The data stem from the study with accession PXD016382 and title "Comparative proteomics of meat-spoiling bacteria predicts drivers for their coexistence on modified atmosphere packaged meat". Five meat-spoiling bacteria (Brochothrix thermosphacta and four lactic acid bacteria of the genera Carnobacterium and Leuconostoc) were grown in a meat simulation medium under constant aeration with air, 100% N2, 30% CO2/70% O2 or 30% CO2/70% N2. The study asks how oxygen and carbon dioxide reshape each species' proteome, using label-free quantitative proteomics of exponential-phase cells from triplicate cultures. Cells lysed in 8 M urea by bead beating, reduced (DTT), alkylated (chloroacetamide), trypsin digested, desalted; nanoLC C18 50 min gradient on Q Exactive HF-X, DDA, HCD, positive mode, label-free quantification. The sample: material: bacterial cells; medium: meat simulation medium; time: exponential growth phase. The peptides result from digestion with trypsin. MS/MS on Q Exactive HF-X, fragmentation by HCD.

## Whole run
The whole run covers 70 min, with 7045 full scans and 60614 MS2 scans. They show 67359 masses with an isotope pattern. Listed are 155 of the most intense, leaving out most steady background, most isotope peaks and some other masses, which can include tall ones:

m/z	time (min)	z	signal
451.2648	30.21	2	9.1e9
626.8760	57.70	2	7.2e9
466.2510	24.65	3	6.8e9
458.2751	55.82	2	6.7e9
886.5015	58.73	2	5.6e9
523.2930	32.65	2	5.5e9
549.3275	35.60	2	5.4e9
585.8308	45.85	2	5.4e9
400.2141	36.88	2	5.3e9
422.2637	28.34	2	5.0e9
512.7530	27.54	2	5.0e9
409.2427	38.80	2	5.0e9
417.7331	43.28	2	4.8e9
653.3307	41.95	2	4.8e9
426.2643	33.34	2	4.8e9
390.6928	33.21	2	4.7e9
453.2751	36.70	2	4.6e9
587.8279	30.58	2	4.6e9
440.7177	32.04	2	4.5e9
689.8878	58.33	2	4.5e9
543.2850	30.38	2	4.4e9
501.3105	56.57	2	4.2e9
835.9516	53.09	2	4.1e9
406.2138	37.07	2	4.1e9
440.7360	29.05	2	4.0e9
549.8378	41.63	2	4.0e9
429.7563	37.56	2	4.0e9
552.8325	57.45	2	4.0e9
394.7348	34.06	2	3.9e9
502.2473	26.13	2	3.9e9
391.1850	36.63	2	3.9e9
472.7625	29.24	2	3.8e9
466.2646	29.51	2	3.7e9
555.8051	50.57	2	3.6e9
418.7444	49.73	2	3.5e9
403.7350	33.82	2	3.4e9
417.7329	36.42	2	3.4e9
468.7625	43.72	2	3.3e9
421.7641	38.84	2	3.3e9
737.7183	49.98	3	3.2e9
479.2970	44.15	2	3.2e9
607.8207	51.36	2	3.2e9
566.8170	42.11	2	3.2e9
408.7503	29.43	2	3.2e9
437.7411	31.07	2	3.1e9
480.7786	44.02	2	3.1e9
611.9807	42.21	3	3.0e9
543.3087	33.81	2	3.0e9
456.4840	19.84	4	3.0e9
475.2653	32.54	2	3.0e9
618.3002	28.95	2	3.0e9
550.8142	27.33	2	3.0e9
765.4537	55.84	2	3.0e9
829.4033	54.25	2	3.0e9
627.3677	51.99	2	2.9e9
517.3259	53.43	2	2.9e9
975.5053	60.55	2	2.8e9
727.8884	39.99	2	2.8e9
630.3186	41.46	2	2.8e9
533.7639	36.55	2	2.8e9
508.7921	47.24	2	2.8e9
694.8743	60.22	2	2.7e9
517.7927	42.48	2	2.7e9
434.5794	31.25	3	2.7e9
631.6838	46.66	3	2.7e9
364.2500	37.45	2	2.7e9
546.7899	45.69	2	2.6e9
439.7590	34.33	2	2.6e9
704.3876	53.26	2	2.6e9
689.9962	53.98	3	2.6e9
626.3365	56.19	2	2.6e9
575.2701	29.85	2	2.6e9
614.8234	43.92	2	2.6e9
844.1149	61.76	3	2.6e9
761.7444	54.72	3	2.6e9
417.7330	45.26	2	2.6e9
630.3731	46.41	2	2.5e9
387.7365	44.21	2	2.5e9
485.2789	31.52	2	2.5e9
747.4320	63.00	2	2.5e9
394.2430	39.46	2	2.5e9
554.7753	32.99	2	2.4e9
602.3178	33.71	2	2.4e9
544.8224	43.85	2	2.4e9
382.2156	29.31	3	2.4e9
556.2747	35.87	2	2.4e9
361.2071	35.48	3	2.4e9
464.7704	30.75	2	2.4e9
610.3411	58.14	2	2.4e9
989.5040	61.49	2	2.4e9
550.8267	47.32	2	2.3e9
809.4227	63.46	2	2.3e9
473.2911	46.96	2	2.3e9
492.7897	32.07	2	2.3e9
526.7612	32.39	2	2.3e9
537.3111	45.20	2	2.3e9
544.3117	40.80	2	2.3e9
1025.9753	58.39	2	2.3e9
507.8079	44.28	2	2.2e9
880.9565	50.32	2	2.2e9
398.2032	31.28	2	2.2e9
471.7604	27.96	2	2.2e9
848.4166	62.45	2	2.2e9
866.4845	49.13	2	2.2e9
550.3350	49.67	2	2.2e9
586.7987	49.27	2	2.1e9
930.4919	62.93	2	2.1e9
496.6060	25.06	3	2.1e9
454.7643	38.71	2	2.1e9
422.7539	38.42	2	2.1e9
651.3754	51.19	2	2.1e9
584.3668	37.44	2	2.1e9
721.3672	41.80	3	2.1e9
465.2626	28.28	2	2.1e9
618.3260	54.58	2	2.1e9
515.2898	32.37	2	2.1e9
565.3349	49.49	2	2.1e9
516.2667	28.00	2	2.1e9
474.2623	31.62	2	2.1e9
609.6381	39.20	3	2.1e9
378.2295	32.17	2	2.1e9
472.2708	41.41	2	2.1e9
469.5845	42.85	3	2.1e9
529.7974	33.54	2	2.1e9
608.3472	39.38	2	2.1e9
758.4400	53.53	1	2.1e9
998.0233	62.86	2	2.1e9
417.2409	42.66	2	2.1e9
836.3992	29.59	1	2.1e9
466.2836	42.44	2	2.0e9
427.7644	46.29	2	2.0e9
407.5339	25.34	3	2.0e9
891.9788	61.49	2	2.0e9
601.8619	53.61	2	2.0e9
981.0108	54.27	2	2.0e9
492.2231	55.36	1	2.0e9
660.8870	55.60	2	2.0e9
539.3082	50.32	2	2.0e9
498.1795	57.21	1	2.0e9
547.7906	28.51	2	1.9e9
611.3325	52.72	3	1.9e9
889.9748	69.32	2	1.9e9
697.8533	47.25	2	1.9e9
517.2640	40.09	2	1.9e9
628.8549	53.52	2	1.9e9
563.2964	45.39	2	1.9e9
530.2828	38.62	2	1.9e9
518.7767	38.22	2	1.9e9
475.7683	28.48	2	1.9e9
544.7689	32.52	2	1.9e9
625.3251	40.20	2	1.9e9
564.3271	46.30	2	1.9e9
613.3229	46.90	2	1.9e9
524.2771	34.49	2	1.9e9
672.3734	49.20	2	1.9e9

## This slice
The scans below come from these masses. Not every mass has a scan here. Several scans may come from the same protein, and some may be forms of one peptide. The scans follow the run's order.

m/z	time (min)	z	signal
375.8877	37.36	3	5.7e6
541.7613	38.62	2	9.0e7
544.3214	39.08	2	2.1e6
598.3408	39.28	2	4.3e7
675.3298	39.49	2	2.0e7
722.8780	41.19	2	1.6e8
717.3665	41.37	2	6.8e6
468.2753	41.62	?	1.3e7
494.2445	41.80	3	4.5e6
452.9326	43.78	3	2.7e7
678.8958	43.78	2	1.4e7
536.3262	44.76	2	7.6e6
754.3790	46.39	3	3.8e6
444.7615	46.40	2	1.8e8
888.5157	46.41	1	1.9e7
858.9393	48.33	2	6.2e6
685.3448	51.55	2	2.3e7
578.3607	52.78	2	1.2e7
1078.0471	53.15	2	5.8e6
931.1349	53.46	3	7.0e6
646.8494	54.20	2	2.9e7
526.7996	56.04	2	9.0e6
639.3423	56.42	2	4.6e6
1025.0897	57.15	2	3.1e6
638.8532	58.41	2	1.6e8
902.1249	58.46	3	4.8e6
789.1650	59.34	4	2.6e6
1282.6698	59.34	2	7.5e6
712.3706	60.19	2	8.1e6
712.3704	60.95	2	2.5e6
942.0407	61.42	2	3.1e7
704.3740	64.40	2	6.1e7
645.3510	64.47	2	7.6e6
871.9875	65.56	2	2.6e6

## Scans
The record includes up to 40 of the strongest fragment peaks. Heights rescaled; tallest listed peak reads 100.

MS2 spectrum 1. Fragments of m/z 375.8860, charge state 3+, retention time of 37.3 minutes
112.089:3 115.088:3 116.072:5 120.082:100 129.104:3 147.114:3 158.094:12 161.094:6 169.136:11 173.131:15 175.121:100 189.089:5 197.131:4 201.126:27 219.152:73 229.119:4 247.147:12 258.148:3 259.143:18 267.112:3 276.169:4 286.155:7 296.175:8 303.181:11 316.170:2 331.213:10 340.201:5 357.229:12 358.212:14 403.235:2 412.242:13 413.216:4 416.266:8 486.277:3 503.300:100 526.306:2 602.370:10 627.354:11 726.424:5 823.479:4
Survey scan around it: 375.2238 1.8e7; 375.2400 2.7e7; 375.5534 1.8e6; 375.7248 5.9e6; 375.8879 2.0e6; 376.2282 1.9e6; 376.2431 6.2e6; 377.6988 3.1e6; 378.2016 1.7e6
Fragment matches: y1-H2O (129.104); y1 (147.114); a2 (161.094); b2 (189.089); y2-H2O (258.148); y7-H2O++ (403.235); y7++ (412.242); y3 (413.216); y9-H2O++ (503.300); y4 (526.306); y5 (627.354); y6 (726.424); y7 (823.479)
Call: TSLPVTLHEK isolated at M+1 [0.99]

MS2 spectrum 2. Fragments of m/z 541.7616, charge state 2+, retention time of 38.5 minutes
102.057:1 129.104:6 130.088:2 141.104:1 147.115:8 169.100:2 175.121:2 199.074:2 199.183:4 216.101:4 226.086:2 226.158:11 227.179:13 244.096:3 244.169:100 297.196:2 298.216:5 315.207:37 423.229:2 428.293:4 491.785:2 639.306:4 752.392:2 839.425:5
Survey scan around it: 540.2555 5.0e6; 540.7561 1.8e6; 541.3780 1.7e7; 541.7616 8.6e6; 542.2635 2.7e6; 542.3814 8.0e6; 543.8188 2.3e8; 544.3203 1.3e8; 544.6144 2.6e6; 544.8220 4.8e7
Fragment matches: imm. E (102.057); y1-H2O (129.104); y1-NH3 (130.088); y1 (147.115); a2 (216.101); b2-H2O (226.086); b2 (244.096); y3 (423.229); y5 (639.306); y6 (752.392); y7 (839.425)
Call: NESLSEFEK [0.90]

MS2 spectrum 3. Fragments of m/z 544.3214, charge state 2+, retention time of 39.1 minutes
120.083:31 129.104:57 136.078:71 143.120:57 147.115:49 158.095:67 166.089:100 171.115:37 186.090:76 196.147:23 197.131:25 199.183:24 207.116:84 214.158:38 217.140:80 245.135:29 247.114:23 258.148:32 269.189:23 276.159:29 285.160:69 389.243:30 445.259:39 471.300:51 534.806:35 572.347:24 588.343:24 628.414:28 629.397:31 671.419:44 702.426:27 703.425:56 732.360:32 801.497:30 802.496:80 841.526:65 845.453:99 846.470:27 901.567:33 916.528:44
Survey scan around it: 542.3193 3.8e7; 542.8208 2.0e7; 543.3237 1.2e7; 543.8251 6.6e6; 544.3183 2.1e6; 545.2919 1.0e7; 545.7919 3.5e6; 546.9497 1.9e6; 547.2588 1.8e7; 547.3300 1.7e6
Fragment matches: y1-H2O (129.104); y1 (147.115); b2 (247.114); y4 (471.300); y5 (572.347); y6 (671.419); y8 (841.526)
Call: VM(ox)GIVTPQVK [0.90]

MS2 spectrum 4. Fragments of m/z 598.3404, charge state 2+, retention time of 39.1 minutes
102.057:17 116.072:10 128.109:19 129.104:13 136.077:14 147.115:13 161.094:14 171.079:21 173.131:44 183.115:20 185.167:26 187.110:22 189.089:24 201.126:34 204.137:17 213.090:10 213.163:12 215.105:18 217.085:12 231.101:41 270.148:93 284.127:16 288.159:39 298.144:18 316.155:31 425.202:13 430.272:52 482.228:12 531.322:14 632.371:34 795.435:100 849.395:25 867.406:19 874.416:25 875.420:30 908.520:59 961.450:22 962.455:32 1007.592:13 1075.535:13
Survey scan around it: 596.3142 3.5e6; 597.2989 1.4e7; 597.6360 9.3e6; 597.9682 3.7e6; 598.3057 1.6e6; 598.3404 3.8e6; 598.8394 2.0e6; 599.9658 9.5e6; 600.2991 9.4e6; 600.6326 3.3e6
Fragment matches: y1-H2O (129.104); imm. Y (136.077); y1 (147.115); a2 (161.094); b2-H2O (171.079); internal VI-CO (185.167); internal SV (187.110); b2 (189.089); internal VI (213.163); b3-H2O (270.148); b3 (288.159); y4 (430.272); y5 (531.322); y6 (632.371); y7 (795.435); y8 (908.520); y9 (1007.592)
Call: STVIYTTPSVK [0.99]
Another precursor seems to contribute: VTDVATEISPSAHYDGK, charge 3, m/z 597.30; its peaks: b2 (201.126); y2 (204.137); b3 (316.155); y4 (482.228); y8 (874.416); y9 (961.450)

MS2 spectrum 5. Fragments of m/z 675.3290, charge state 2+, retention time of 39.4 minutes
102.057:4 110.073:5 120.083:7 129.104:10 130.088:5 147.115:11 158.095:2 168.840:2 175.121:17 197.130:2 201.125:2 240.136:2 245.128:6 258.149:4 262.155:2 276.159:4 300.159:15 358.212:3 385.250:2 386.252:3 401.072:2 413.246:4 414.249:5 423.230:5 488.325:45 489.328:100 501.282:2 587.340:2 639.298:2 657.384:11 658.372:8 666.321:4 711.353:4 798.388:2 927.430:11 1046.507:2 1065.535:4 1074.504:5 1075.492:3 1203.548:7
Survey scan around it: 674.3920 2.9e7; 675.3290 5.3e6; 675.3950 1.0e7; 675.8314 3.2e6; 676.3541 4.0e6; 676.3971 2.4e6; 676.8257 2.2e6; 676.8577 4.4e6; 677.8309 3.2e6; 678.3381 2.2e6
Fragment matches: imm. E (102.057); imm. F (120.083); y1-H2O (129.104); y1-NH3 (130.088); y1 (147.115); y2-H2O (258.149); y2 (276.159); y3 (423.230); parent-H2O++ (666.321); b6 (711.353); b7 (798.388); b8 (927.430); a9 (1046.507); b9 (1074.504); b10 (1203.548)
Call: (pyro)-QRNESLSEFEK [0.99]

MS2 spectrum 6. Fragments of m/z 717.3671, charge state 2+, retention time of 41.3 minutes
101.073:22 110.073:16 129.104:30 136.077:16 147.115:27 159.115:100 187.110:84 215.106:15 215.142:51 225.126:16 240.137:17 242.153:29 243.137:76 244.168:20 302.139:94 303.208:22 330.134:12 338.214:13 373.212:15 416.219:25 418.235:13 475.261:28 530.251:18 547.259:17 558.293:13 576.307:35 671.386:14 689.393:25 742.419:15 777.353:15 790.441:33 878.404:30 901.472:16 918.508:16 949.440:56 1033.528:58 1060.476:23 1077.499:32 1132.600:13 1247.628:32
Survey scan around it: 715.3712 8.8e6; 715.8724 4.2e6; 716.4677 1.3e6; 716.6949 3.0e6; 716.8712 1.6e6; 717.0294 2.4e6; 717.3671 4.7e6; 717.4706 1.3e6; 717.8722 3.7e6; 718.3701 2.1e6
Fragment matches: imm. Q (101.073); y1-H2O (129.104); y1 (147.115); a2 (215.142); b2-H2O (225.126); b2 (243.137); b3-H2O (338.214); y4 (416.219); y10-H2O++ (530.251); y5 (547.259); y7 (777.353); y8 (878.404); y9 (949.440); y10-NH3 (1060.476); y10 (1077.499)
Call: ELIQATTEMGPDK isolated at M+1 [0.99]

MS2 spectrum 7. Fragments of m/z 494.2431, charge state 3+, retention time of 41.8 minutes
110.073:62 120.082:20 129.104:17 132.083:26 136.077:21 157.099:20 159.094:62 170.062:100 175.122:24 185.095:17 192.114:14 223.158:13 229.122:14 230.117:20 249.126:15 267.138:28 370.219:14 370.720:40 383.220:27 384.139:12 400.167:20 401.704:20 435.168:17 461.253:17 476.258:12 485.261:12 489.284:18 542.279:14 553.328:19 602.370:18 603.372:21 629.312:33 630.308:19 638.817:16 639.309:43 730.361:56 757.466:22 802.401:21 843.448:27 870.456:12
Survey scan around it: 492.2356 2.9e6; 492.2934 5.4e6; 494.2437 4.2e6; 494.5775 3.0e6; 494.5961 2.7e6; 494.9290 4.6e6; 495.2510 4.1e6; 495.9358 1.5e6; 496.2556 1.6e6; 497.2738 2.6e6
Fragment matches: imm. H (110.073); imm. F (120.082); imm. Y (136.077); imm. W (159.094); y1 (175.122); y3 (485.261); y4 (542.279); y5 (629.312); y11-H2O++ (638.817); y11-NH3++ (639.309); y6 (730.361); y7 (843.448)
Call: WQEGHLTSGFYR [0.90]

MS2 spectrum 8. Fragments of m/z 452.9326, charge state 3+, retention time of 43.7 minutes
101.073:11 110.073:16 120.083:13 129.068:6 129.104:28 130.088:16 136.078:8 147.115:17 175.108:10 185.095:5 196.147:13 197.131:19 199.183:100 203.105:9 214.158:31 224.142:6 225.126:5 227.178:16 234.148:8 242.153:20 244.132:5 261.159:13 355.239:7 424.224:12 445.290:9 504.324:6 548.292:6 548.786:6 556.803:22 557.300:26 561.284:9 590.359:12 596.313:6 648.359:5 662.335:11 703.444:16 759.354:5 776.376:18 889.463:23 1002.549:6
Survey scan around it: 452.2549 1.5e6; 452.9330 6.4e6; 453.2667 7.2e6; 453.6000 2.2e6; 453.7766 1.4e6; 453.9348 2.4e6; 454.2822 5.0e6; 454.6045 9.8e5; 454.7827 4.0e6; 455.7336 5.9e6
Fragment matches: imm. Q (101.073); imm. H (110.073); y1-H2O (129.104); y1-NH3 (130.088); imm. Y (136.078); y1 (147.115); a2 (199.183); internal IQ-CO (214.158); b2 (227.178); internal IQ (242.153); y2-NH3 (244.132); y2 (261.159); b3 (355.239); y3 (424.224); y9-H2O++ (556.803); y9-NH3++ (557.300); y4 (561.284); y5 (662.335); y6-NH3 (759.354); y6 (776.376); y7 (889.463); y8 (1002.549)
Call: LIQILNTHYNK [0.99]

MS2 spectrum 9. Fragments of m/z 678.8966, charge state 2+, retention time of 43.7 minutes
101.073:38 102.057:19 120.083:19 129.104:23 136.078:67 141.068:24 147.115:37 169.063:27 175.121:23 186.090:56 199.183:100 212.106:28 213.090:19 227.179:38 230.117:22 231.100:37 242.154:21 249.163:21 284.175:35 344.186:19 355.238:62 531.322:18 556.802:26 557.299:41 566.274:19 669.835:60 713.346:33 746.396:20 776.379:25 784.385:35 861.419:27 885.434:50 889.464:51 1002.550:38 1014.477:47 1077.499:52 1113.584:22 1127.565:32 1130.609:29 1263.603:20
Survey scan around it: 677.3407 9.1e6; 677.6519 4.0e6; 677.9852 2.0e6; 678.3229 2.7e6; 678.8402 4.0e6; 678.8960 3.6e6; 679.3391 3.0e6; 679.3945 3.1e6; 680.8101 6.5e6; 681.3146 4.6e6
Same neutral mass as scan 8, in a different charge state and at about the same time. Recurring here: scan 8's b2, b3, y1, y6, y7 and y8.
Fragment matches: imm. Q (101.073); y1-H2O (129.104); imm. Y (136.078); y1 (147.115); a2 (199.183); b2 (227.179); b3 (355.238); y9-H2O++ (556.802); y9-NH3++ (557.299); y6 (776.379); y7 (889.464); y8 (1002.550); y9-NH3 (1113.584); y9 (1130.609)
Call: LIQILNTHYNK [0.99]
Another precursor seems to contribute: QTIETAFNNYR, charge 2, m/z 678.84; its peaks: y1 (175.121); b2 (230.117); y4 (566.274); y5 (713.346); y6 (784.385); y7 (885.434); y8 (1014.477); y9 (1127.565)

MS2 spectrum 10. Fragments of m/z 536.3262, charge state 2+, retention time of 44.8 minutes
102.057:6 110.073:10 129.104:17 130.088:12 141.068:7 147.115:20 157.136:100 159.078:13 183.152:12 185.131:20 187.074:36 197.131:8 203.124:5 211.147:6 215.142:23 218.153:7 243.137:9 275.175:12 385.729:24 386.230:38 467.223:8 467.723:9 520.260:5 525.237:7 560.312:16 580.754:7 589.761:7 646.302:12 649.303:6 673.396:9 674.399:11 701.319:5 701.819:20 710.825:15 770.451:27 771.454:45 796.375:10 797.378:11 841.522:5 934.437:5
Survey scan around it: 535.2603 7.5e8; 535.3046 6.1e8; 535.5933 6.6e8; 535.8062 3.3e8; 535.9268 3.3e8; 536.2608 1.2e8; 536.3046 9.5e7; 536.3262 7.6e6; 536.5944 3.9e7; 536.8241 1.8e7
Fragment matches: y1-H2O (129.104); y1-NH3 (130.088); y1 (147.115); a2 (203.124); y8 (841.522)
Call: VMGIVTPQVK [0.60]

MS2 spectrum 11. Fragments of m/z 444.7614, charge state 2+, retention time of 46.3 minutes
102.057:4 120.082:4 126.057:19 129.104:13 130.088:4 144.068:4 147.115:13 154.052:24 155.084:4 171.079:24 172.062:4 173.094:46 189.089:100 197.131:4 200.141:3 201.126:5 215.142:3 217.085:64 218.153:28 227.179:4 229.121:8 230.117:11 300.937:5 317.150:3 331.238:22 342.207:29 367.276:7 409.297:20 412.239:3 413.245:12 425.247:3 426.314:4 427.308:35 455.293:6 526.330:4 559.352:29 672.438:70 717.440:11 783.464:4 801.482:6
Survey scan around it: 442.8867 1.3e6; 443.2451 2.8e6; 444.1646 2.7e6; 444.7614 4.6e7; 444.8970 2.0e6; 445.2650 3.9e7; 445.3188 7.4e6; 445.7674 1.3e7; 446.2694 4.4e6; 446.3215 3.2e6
Fragment matches: imm. E (102.057); y1-H2O (129.104); y1-NH3 (130.088); y1 (147.115); a2 (189.089); y2-H2O (200.141); y2-NH3 (201.126); b2 (217.085); y2 (218.153); internal IL (227.179); internal LD (229.121); y3 (331.238); internal LDI (342.207); internal DILA (413.245); y4-H2O (426.314); internal LDIL (455.293); y5 (559.352); y6 (672.438); y7-H2O (783.464); y7 (801.482)
Call: SELDILAK [0.99]

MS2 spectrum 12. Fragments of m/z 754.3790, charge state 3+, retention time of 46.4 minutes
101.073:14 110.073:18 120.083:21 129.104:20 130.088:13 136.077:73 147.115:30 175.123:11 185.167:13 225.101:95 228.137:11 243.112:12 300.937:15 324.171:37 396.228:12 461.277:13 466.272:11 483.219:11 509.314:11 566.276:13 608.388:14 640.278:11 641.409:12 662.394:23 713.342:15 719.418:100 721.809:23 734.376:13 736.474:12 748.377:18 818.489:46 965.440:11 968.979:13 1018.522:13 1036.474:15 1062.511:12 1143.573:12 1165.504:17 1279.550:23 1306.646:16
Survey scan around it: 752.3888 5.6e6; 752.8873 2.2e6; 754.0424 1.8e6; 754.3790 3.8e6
Fragment matches: imm. Q (101.073); imm. H (110.073); imm. F (120.083); y1-H2O (129.104); y1-NH3 (130.088); imm. Y (136.077); y1 (147.115); b2 (225.101); internal NQ (243.112); b3 (324.171); y5 (461.277); b5 (566.276); b6 (713.342); parent-NH3+++ (748.377); y17++ (968.979); y18++ (1018.522); y11 (1143.573); y12 (1306.646)
Call: SHVNQFIQYSEDHTIGSGLK isolated at M+1 [0.90]
Another precursor seems to contribute: MIDHPQQDAENYVGPVATFK, charge 3, m/z 754.03; its peaks: y4 (466.272); y6 (662.394); y7 (719.418); y8 (818.489); b10 (1165.504); b11 (1279.550)

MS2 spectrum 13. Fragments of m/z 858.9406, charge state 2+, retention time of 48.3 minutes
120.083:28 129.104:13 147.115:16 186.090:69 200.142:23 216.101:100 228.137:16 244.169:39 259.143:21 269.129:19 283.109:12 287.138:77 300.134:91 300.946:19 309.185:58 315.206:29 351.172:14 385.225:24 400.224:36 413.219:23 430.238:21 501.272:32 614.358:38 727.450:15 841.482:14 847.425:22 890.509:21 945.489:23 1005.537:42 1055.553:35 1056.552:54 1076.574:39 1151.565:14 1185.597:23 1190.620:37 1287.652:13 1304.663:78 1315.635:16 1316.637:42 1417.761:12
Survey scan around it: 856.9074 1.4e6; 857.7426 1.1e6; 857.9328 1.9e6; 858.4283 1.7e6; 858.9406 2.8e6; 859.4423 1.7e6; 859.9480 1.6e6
Fragment matches: y1-H2O (129.104); y1 (147.115); b2 (186.090); internal NI-CO (200.142); internal NI (228.137); y2 (244.169); b3-NH3 (283.109); b3 (300.134); y3 (315.206); a4 (385.225); b4 (413.219); y4 (430.238); y5 (501.272); y6 (614.358); y7 (727.450); y8 (890.509); y9 (1005.537); y10 (1076.574); y11 (1190.620); b12 (1287.652); y12 (1304.663); y13 (1417.761)
Call: ANNINNADYILADAPK [0.99]

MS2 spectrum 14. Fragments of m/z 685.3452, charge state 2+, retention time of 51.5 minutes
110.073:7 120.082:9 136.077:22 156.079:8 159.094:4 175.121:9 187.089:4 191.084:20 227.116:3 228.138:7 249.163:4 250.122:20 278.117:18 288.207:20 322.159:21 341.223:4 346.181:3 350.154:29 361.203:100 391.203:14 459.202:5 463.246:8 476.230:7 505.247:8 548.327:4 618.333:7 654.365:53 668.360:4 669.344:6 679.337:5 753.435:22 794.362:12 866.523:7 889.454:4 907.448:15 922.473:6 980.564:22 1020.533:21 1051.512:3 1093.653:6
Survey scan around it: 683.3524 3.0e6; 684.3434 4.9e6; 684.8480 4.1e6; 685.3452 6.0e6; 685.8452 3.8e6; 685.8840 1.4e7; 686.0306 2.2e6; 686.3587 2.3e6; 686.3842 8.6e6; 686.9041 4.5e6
Fragment matches: imm. Y (136.077); imm. W (159.094); a2 (322.159); b2 (350.154); y6 (679.337); y7 (794.362); y8 (907.448); y9 (1020.533)
Call: YWLIDTDTTNK [0.99]
Another precursor seems to contribute: NYINIVPPGDIR, charge 2, m/z 685.88; its peaks: y1 (175.121); b2 (278.117); y2 (288.207); b3 (391.203); b4 (505.247); b5 (618.333); y6 (654.365); y7 (753.435); y8 (866.523); y9 (980.564); y10 (1093.653)

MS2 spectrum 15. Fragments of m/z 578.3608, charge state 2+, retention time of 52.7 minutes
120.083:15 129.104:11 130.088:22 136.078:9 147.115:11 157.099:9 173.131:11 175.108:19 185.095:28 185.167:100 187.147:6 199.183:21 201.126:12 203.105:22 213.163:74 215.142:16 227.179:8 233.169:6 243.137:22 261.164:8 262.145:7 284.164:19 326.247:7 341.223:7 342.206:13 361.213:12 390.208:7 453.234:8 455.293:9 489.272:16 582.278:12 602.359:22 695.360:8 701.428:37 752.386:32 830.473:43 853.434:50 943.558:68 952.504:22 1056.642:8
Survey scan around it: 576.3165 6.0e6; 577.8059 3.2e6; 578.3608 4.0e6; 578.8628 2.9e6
Fragment matches: y1-H2O (129.104); y1-NH3 (130.088); y1 (147.115); a2 (185.167); internal LL-CO (199.183); b2 (213.163); internal LE-CO (215.142); internal LL (227.179); internal LE (243.137); y2 (262.145); b3 (326.247); internal VIQ (341.223); internal LEV (342.206); y3 (361.213); b4 (455.293); y4 (489.272); y5 (602.359); y6 (701.428); y7 (830.473); y8 (943.558); y9 (1056.642)
Call: VLLEVIQVDK [0.99]

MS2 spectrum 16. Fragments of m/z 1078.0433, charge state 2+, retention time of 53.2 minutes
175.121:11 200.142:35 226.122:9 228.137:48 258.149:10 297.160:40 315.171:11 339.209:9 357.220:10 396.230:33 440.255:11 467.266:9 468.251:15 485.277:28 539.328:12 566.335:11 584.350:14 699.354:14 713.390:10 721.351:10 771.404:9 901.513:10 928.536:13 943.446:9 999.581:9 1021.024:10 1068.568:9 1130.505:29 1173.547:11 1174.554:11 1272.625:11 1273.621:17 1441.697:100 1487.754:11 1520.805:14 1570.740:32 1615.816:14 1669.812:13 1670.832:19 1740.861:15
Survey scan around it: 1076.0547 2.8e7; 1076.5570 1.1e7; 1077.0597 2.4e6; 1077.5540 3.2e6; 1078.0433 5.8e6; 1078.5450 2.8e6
Fragment matches: no ion series assigned
Call: none found

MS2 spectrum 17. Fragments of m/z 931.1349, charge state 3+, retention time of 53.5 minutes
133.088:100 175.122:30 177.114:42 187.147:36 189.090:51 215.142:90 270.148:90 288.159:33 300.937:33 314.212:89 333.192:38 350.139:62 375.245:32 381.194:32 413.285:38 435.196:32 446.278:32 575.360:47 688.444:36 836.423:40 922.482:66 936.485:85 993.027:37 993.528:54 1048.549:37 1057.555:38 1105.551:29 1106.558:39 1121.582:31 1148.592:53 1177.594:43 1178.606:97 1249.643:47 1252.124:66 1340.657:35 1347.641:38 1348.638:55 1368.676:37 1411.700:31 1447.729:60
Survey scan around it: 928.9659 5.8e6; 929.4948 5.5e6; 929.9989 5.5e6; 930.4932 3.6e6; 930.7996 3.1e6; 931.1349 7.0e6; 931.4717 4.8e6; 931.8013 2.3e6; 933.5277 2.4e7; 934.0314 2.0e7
Fragment matches: y1 (175.122); internal LT-CO (187.147); b2 (189.090); internal LT (215.142); b3-H2O (270.148); b3 (288.159); internal ISL (314.212); y3 (375.245); b4 (435.196); y5 (575.360); y6 (688.444); y15++ (836.423); y17++ (936.485); y18++ (993.027); y18++ isotope (993.528); y19-NH3++ (1048.549); y20++ (1121.582); y10 (1148.592); y21++ (1178.606); y11 (1249.643); y22++ (1252.124)
Call: STVM(ox)NEQISLGHDLTSDEELTVLSR isolated at M+1 [0.99]

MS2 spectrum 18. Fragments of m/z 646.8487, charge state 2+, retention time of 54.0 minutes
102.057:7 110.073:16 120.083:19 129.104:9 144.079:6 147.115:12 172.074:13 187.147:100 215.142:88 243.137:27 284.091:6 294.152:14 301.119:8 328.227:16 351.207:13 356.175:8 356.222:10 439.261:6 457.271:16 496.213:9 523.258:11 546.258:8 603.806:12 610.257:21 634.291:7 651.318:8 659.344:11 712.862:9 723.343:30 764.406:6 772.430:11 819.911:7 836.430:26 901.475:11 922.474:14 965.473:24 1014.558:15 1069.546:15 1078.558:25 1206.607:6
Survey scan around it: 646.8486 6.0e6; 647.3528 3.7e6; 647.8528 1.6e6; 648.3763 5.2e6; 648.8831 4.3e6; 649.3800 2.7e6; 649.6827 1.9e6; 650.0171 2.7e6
Fragment matches: imm. E (102.057); y1-H2O (129.104); y1 (147.115); a2 (187.147); b2 (215.142); internal LE (243.137); y2 (294.152); b3 (328.227); internal LLE (356.222); b4-H2O (439.261); b4 (457.271); y4 (496.213); y5-CH4SO (546.258); y5 (610.257); y6-CH4SO (659.344); y6 (723.343); y7-CH4SO (772.430); y7 (836.430); y8-CH4SO (901.475); y8 (965.473); y9-CH4SO (1014.558); y9 (1078.558)
Call: TLLEILNSDM(ox)K [0.99]

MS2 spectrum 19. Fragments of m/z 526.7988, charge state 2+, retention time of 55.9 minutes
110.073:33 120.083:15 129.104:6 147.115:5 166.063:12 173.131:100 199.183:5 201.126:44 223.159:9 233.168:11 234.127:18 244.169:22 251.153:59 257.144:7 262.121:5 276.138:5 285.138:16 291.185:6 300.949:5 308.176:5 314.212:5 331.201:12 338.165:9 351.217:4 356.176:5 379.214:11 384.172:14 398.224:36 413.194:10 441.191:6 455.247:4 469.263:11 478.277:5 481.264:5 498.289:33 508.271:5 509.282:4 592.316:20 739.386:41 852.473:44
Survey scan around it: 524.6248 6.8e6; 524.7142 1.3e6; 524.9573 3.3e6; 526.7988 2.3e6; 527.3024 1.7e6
Fragment matches: imm. F (120.083); y1-H2O (129.104); y1 (147.115); a2 (173.131); b2 (201.126); internal FN-CO (234.127); y2 (244.169); internal FN (262.121); b3 (314.212); y3 (331.201); y4 (478.277); y5 (592.316); y6 (739.386); y7 (852.473)
Call: SLLFNFSPK [0.99]

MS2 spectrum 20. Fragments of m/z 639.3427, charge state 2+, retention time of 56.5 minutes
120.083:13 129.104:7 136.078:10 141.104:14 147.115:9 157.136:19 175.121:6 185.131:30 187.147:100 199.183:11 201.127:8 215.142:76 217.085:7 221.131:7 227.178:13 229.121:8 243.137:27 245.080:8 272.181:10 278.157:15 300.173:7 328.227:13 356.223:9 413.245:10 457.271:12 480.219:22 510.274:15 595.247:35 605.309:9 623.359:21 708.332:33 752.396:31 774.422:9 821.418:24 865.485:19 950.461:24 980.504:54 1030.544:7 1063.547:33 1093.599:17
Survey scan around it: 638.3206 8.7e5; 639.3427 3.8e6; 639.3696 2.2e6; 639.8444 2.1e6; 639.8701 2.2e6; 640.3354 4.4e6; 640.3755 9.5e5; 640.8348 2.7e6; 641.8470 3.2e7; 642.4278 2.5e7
Against scan 18, this peptide measures about 15.01 Da lighter. Recurring here: that scan's b2, b3, b4 and y1. Moved by the same mass: scan 18's y5 to 595.247, y6 to 708.332, y7 to 821.418, y8 to 950.461, y9 to 1063.547.
Fragment matches: y1-H2O (129.104); y1 (147.115); a2 (187.147); internal LL-CO (199.183); internal LN(deam)-CO (201.127); b2 (215.142); internal LL (227.178); internal LN(deam) (229.121); internal LE (243.137); y2 (278.157); b3 (328.227); internal LLE (356.223); b4 (457.271); y4 (480.219); y5 (595.247); y6 (708.332); y7 (821.418); y8 (950.461); y9 (1063.547)
Call: TLLEILN(deam)SDMK [0.99]

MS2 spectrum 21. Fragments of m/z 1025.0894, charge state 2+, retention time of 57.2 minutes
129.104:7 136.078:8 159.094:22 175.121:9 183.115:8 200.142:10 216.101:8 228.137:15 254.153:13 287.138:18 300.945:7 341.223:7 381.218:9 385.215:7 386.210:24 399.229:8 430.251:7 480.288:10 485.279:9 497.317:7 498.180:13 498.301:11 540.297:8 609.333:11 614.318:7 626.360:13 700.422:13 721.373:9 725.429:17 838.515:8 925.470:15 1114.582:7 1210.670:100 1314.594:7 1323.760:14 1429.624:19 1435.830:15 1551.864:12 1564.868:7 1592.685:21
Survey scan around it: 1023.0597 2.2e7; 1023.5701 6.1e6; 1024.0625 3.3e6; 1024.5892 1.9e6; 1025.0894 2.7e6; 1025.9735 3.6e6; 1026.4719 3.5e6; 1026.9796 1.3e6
Fragment matches: y1 (175.121); a2 (200.142); b2 (228.137); b3 (341.223); b4-NH3 (381.218); internal GVEV (385.215); internal IGVE (399.229); b5-NH3 (480.288); b5 (497.317); b6-NH3 (609.333); b6 (626.360); y6 (700.422); b7 (725.429); b8 (838.515); y12 (1210.670); y13 (1323.760); y15 (1551.864)
Call: QVIGVEVIPGAVADAQINVR isolated at M+1 [0.90]

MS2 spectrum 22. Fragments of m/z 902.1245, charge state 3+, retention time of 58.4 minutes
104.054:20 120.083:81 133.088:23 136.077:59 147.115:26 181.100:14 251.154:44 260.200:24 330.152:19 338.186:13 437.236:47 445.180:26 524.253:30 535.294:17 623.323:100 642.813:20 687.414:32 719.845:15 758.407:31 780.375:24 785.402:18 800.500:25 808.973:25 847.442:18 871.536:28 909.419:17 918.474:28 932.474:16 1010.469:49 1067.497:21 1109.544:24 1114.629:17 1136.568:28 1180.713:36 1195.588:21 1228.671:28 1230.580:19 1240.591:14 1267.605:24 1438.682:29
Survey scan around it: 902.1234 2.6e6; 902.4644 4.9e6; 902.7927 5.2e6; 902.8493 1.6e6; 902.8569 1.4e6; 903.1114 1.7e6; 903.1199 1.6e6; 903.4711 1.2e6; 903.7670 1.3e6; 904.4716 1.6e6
Fragment matches: imm. M (104.054); imm. F (120.083); imm. Y (136.077); y1 (147.115); y2 (260.200); internal PMT (330.152); internal PMTD (445.180); b5 (524.253); b6 (623.323); y6 (687.414); y7 (800.500); y8 (871.536); y16-H2O++ (918.474); b10 (1067.497); y10 (1114.629); y11 (1228.671)
Call: GSHELVPMTDYFVNDQAIDQAIIK [0.90]

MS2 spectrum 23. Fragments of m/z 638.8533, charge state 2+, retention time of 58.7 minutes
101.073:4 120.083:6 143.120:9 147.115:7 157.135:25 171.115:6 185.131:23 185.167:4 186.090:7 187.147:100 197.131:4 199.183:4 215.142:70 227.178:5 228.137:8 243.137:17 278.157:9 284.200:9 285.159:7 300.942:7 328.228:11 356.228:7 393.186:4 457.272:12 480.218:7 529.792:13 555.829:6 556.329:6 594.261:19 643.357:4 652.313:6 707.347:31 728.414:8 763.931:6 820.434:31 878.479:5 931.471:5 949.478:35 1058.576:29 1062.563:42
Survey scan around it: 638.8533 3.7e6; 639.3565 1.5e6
Against scan 20, this peptide measures about 0.98 Da lighter. Shared peaks include scan 20's b2, b3, b4, y1, y2 and y4. Moved by the same mass: scan 20's y5 to 594.261, y6 to 707.347, y7 to 820.434, y8 to 949.478, y9 to 1062.563.
Fragment matches: y1 (147.115); a2 (187.147); b2-H2O (197.131); internal LL-CO (199.183); b2 (215.142); internal LL (227.178); internal LN (228.137); internal LE (243.137); y2 (278.157); b3 (328.228); y3 (393.186); b4 (457.272); y4 (480.218); y5 (594.261); y6 (707.347); y7 (820.434); y8-H2O (931.471); y8 (949.478); y9 (1062.563)
Call: TLLEILNSDMK [0.99]

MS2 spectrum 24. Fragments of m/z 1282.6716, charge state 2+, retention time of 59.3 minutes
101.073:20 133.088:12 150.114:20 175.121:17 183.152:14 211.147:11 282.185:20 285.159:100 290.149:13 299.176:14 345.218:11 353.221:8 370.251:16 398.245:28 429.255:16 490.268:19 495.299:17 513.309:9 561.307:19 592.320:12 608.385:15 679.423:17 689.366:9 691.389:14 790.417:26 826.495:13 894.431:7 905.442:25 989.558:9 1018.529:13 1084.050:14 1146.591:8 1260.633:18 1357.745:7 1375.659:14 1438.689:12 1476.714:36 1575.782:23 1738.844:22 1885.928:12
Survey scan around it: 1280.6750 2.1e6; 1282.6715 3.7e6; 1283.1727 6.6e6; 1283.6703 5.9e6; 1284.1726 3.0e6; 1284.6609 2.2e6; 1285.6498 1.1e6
Fragment matches: imm. Q (101.073); y1 (175.121); internal LP-CO (183.152); internal LP (211.147); internal PIA (282.185); b3 (285.159); y2 (290.149); internal GQL (299.176); a4 (370.251); b4 (398.245); internal PIAF (429.255); y4 (490.268); b5 (495.299); y5 (561.307); internal PIAFY (592.320); b6 (608.385); b7 (679.423); y6 (689.366); internal PIAFYV (691.389); y7 (790.417); b8 (826.495); y8 (905.442); b9 (989.558); y9 (1018.529); y19++ (1084.050); y10 (1146.591); y11 (1260.633); y12 (1375.659); y13 (1476.714); y14 (1575.782); y15 (1738.844); y16 (1885.928)
Call: VGQLPIAFYVTDNQIDTQASIDR [0.99]

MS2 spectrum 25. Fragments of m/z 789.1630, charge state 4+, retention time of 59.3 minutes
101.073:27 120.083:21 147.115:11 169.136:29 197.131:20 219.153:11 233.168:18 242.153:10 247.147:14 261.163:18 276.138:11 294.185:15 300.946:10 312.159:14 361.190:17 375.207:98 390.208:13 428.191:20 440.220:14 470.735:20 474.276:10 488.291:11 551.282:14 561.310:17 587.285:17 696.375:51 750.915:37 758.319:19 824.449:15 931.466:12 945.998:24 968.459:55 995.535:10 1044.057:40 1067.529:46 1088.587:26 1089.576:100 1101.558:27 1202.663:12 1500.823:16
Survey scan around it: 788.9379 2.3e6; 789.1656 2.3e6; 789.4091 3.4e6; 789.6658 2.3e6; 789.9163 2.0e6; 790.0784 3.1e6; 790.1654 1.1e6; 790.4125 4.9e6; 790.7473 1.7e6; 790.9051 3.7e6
Fragment matches: imm. Q (101.073); imm. F (120.083); y1 (147.115); y2 (294.185); internal PVD (312.159); b8++ (428.191); internal PVDQ (440.220); internal PVDQF (587.285); y18+++ (696.375); y13++ (750.915); b7 (758.319); y14++ (824.449); y16++ (945.998); b9 (968.459); y17++ (995.535); y18++ (1044.057); b10 (1067.529); y13 (1500.823)
Call: N(deam)GYHIDGPIVPVDQFPQTSHIESITIFK [0.75]

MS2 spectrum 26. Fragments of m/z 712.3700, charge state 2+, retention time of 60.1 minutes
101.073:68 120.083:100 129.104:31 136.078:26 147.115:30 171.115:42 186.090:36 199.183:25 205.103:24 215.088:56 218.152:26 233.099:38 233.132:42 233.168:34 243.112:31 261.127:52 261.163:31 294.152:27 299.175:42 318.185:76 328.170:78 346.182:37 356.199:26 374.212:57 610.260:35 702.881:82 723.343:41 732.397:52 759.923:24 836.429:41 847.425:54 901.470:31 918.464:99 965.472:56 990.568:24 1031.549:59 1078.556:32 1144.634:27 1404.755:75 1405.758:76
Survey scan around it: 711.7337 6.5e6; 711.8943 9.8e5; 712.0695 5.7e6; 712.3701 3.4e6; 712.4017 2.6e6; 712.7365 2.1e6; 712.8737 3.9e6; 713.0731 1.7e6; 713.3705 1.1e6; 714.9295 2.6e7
Against scan 18, this peptide measures about 131.04 Da heavier. Shared peaks include scan 18's y1, y2, y5, y6, y7, y8 and y9. Moved by the same mass: that scan's b2 to 346.182 (b3 here).
Fragment matches: y1-H2O (129.104); y1 (147.115); a2 (205.103); b2-H2O (215.088); b2 (233.099); y2 (294.152); a3 (318.185); b3-H2O (328.170); b3 (346.182); y5 (610.260); y6 (723.343); y7 (836.429); y8-CH4SO (901.470); y8 (965.472); y9 (1078.556)
Call: MTLLEILNSDM(ox)K [0.99]

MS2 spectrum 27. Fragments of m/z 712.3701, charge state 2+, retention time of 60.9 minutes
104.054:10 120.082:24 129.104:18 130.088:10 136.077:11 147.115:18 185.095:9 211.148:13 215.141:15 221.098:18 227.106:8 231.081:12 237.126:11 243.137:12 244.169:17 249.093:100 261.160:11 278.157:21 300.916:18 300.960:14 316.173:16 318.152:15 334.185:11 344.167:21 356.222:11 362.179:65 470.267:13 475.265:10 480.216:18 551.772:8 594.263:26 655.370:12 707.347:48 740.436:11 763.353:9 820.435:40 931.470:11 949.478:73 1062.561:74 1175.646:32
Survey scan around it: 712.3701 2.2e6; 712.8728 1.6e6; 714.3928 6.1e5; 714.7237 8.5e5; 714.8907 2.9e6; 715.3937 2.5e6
Against scan 23, the neutral mass is about 147.03 Da heavier. Recurring here: scan 23's y1, y2, y4, y5, y6, y7, y8 and y9. Shifted by that mass: that scan's b2 to 362.179 (b3 here), b3 to 475.265 (b4 here).
Fragment matches: imm. M (104.054); y1-H2O (129.104); y1-NH3 (130.088); y1 (147.115); b2-CH4SO (185.095); internal TL (215.141); a2 (221.098); b2-H2O (231.081); internal LE (243.137); b2 (249.093); y2 (278.157); a3 (334.185); b3-H2O (344.167); internal LLE (356.222); b3 (362.179); internal EILN (470.267); b4 (475.265); y4 (480.216); y5 (594.263); y6 (707.347); y7 (820.435); y8-H2O (931.470); y8 (949.478); y9 (1062.561); y10 (1175.646)
Call: M(ox)TLLEILNSDMK [0.99]

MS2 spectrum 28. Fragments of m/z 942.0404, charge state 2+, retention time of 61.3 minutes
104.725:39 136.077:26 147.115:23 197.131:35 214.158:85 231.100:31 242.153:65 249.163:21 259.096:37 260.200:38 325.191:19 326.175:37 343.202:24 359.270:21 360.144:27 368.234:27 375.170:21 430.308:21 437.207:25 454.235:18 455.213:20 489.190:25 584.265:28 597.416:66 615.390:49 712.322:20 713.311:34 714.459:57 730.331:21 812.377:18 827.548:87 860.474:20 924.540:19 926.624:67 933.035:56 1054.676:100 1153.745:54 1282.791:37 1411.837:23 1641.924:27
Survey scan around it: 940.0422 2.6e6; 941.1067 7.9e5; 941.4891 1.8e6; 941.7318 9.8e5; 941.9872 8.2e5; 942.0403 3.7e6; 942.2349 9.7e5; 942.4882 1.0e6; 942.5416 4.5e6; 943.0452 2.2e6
Fragment matches: y1 (147.115); a2 (214.158); internal TE (231.100); b2 (242.153); internal EE (259.096); y2 (260.200); b3-H2O (325.191); b3-NH3 (326.175); b3 (343.202); y3 (359.270); internal TEE (360.144); y4 (430.308); b4-H2O (454.235); internal TEEE (489.190); b5-NH3 (584.265); y6 (615.390); b6-H2O (712.322); b6-NH3 (713.311); y7 (714.459); b6 (730.331); b7-NH3 (812.377); y8 (827.548); y9 (926.624); parent-H2O++ (933.035); y10 (1054.676); y11 (1153.745); y12 (1282.791); y13 (1411.837); y15 (1641.924)
Call: QLTEEEVQVIVNAAVLK [0.99]

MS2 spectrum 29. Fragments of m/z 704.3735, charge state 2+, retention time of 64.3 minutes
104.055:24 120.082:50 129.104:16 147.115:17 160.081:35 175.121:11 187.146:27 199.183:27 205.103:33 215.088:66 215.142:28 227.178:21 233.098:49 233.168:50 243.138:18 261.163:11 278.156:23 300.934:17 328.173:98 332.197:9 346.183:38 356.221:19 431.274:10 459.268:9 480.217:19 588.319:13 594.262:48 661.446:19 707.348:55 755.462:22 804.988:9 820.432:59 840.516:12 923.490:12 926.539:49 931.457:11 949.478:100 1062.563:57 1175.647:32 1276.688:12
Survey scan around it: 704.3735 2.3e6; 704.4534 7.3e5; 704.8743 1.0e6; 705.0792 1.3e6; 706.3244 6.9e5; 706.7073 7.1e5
Against scan 26, this peptide measures about 15.99 Da lighter. Shared peaks include scan 26's b2, b3 and y1. Shifted by that mass: that scan's y2 to 278.156, y5 to 594.262, y6 to 707.348, y7 to 820.432, y8 to 949.478.
Fragment matches: imm. M (104.055); y1-H2O (129.104); y1 (147.115); internal TL-CO (187.146); internal LL-CO (199.183); a2 (205.103); b2-H2O (215.088); internal TL (215.142); internal LL (227.178); b2 (233.098); internal LE (243.138); y2 (278.156); b3-H2O (328.173); b3 (346.183); internal LLE (356.221); a4 (431.274); b4 (459.268); y4 (480.217); b5 (588.319); y5 (594.262); y6 (707.348); y7 (820.432); y8-H2O (931.457); y8 (949.478); y9 (1062.563); y10 (1175.647); y11 (1276.688)
Call: MTLLEILNSDMK [0.99]

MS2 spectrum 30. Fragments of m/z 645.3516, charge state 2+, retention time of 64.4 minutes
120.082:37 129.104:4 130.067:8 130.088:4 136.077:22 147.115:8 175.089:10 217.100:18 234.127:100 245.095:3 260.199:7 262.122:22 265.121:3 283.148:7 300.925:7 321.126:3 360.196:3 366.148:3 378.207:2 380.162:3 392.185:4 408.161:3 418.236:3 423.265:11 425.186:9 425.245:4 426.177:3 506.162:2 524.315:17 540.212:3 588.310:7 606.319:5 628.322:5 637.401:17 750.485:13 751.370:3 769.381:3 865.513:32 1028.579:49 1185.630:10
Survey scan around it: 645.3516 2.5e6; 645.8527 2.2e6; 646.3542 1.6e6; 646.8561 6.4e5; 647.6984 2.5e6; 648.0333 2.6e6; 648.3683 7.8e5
Fragment matches: imm. F (120.082); y1-H2O (129.104); y1-NH3 (130.088); imm. Y (136.077); y1 (147.115); a2 (234.127); b2-NH3 (245.095); y2 (260.199); b2 (262.122); internal TY (265.121); internal LTY-H2O (360.196); internal LTY (378.207); internal YDI (392.185); b3-NH3 (408.161); y3 (423.265); b3 (425.186); y4 (524.315); b4 (540.212); y5 (637.401); y6 (750.485); y7 (865.513); y8 (1028.579)
Call: NFYDILTYLK [0.99]

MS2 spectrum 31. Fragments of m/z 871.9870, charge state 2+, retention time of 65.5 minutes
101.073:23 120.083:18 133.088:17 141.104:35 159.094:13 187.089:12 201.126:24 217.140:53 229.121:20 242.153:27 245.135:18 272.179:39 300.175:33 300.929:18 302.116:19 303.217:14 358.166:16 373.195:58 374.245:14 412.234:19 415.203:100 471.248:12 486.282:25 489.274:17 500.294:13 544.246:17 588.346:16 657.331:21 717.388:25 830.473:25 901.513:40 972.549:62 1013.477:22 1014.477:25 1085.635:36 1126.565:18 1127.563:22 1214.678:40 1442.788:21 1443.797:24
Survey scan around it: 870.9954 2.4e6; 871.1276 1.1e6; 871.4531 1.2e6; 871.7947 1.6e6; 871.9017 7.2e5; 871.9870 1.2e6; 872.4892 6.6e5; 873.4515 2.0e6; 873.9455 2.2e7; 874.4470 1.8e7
Fragment matches: imm. W (159.094); internal DI-CO (201.126); internal DI (229.121); a2 (272.179); b2 (300.175); internal WD (302.116); internal DIE (358.166); y3 (374.245); b3 (415.203); internal DIEI (471.248); y4 (489.274); internal WDIE (544.246); y5 (588.346); b5 (657.331); y6 (717.388); y7 (830.473); y8 (901.513); y9 (972.549); y10 (1085.635); y11 (1214.678); y13 (1442.788); y13 isotope (1443.797)
Call: LWDIEIAALEVDNLK isolated at M+1 [0.99]

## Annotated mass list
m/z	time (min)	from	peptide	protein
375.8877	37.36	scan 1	TSLPVTLHEK isolated at M+1	rlmD
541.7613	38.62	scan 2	NESLSEFEK	GatB/YqeY domain-containing protein (A0A9Q3SWI0)
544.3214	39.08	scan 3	VM(ox)GIVTPQVK	GatB/YqeY domain-containing protein (A0A9Q3SWI0)
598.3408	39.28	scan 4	STVIYTTPSVK	Lyzozyme M1 (1,4-beta-N-acetylmuramidase) (A0ABP2BA01)
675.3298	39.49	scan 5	(pyro)-QRNESLSEFEK	GatB/YqeY domain-containing protein (A0A9Q3SWI0)
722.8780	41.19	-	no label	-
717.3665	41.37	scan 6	ELIQATTEMGPDK isolated at M+1	rlmD
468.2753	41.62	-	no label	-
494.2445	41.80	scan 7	WQEGHLTSGFYR	rlmD
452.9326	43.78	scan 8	LIQILNTHYNK	Lyzozyme M1 (1,4-beta-N-acetylmuramidase) (A0ABP2BA01)
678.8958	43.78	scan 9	LIQILNTHYNK	Lyzozyme M1 (1,4-beta-N-acetylmuramidase) (A0ABP2BA01)
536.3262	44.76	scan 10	VMGIVTPQVK (uncertain)	GatB/YqeY domain-containing protein (A0A9Q3SWI0), if the peptide is right
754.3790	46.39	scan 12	SHVNQFIQYSEDHTIGSGLK isolated at M+1	Lyzozyme M1 (1,4-beta-N-acetylmuramidase) (A0ABP2BA01)
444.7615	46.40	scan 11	SELDILAK	GatB/YqeY domain-containing protein (A0A9Q3SWI0)
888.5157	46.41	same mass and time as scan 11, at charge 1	SELDILAK	GatB/YqeY domain-containing protein (A0A9Q3SWI0)
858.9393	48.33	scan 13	ANNINNADYILADAPK	rlmD
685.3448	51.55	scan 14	YWLIDTDTTNK	Lyzozyme M1 (1,4-beta-N-acetylmuramidase) (A0ABP2BA01)
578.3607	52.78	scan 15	VLLEVIQVDK	rlmD
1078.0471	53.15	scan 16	no label	-
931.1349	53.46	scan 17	STVM(ox)NEQISLGHDLTSDEELTVLSR isolated at M+1	GatB/YqeY domain-containing protein (A0A9Q3SWI0)
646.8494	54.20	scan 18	TLLEILNSDM(ox)K	GatB/YqeY domain-containing protein (A0A9Q3SWI0)
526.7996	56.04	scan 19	SLLFNFSPK	rlmD
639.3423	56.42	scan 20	TLLEILN(deam)SDMK	GatB/YqeY domain-containing protein (A0A9Q3SWI0)
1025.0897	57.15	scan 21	QVIGVEVIPGAVADAQINVR isolated at M+1	rlmD
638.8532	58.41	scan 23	TLLEILNSDMK	GatB/YqeY domain-containing protein (A0A9Q3SWI0)
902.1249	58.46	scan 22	GSHELVPMTDYFVNDQAIDQAIIK	rlmD
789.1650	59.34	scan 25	N(deam)GYHIDGPIVPVDQFPQTSHIESITIFK (uncertain)	rlmD, if the peptide is right
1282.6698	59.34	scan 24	VGQLPIAFYVTDNQIDTQASIDR	Lyzozyme M1 (1,4-beta-N-acetylmuramidase) (A0ABP2BA01)
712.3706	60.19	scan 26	MTLLEILNSDM(ox)K	GatB/YqeY domain-containing protein (A0A9Q3SWI0)
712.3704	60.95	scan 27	M(ox)TLLEILNSDMK	GatB/YqeY domain-containing protein (A0A9Q3SWI0)
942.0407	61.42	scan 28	QLTEEEVQVIVNAAVLK	GatB/YqeY domain-containing protein (A0A9Q3SWI0)
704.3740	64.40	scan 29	MTLLEILNSDMK	GatB/YqeY domain-containing protein (A0A9Q3SWI0)
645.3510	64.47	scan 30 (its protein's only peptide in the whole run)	NFYDILTYLK	YqgQ family protein (A0A9Q3SXQ8) (rests on one peptide)
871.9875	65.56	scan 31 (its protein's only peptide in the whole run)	LWDIEIAALEVDNLK isolated at M+1	YqgQ family protein (A0A9Q3SXQ8) (rests on one peptide)

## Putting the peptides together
- Scans 1, 6, 7, 13, 15, 19, 21 and 22: 8 peptides of 23S rRNA (Uracil(1939)-C(5))-methyltransferase RlmD (rlmD, A0A9Q3XTB7). These scans cover residues 4-13, 48-57, 141-152, 154-177, 243-251, 333-368 and 395-407 of its 458 residues. Scan 25 may belong here too.
- Scans 2, 3, 5, 11, 17, 18, 20, 23, 26, 27, 28 and 29: 8 peptides of GatB/YqeY domain-containing protein (C122C_0576, A0A9Q3SWI0). These scans cover residues 1-12, 31-55, 59-69, 81-88, 93-109 and 121-130 of its 147 residues. Scan 10 may belong here too.
- Scans 4, 8, 9, 12, 14 and 24: 5 peptides of Lyzozyme M1 (1,4-beta-N-acetylmuramidase) (C122C_1503, A0ABP2BA01). These scans cover residues 139-161, 165-186 and 198-228 of its 248 residues.
- Scans 30 and 31: 2 peptides of YqgQ family protein (C122C_0357, A0A9Q3SXQ8). These scans cover residues 3-12 and 24-38 of its 68 residues.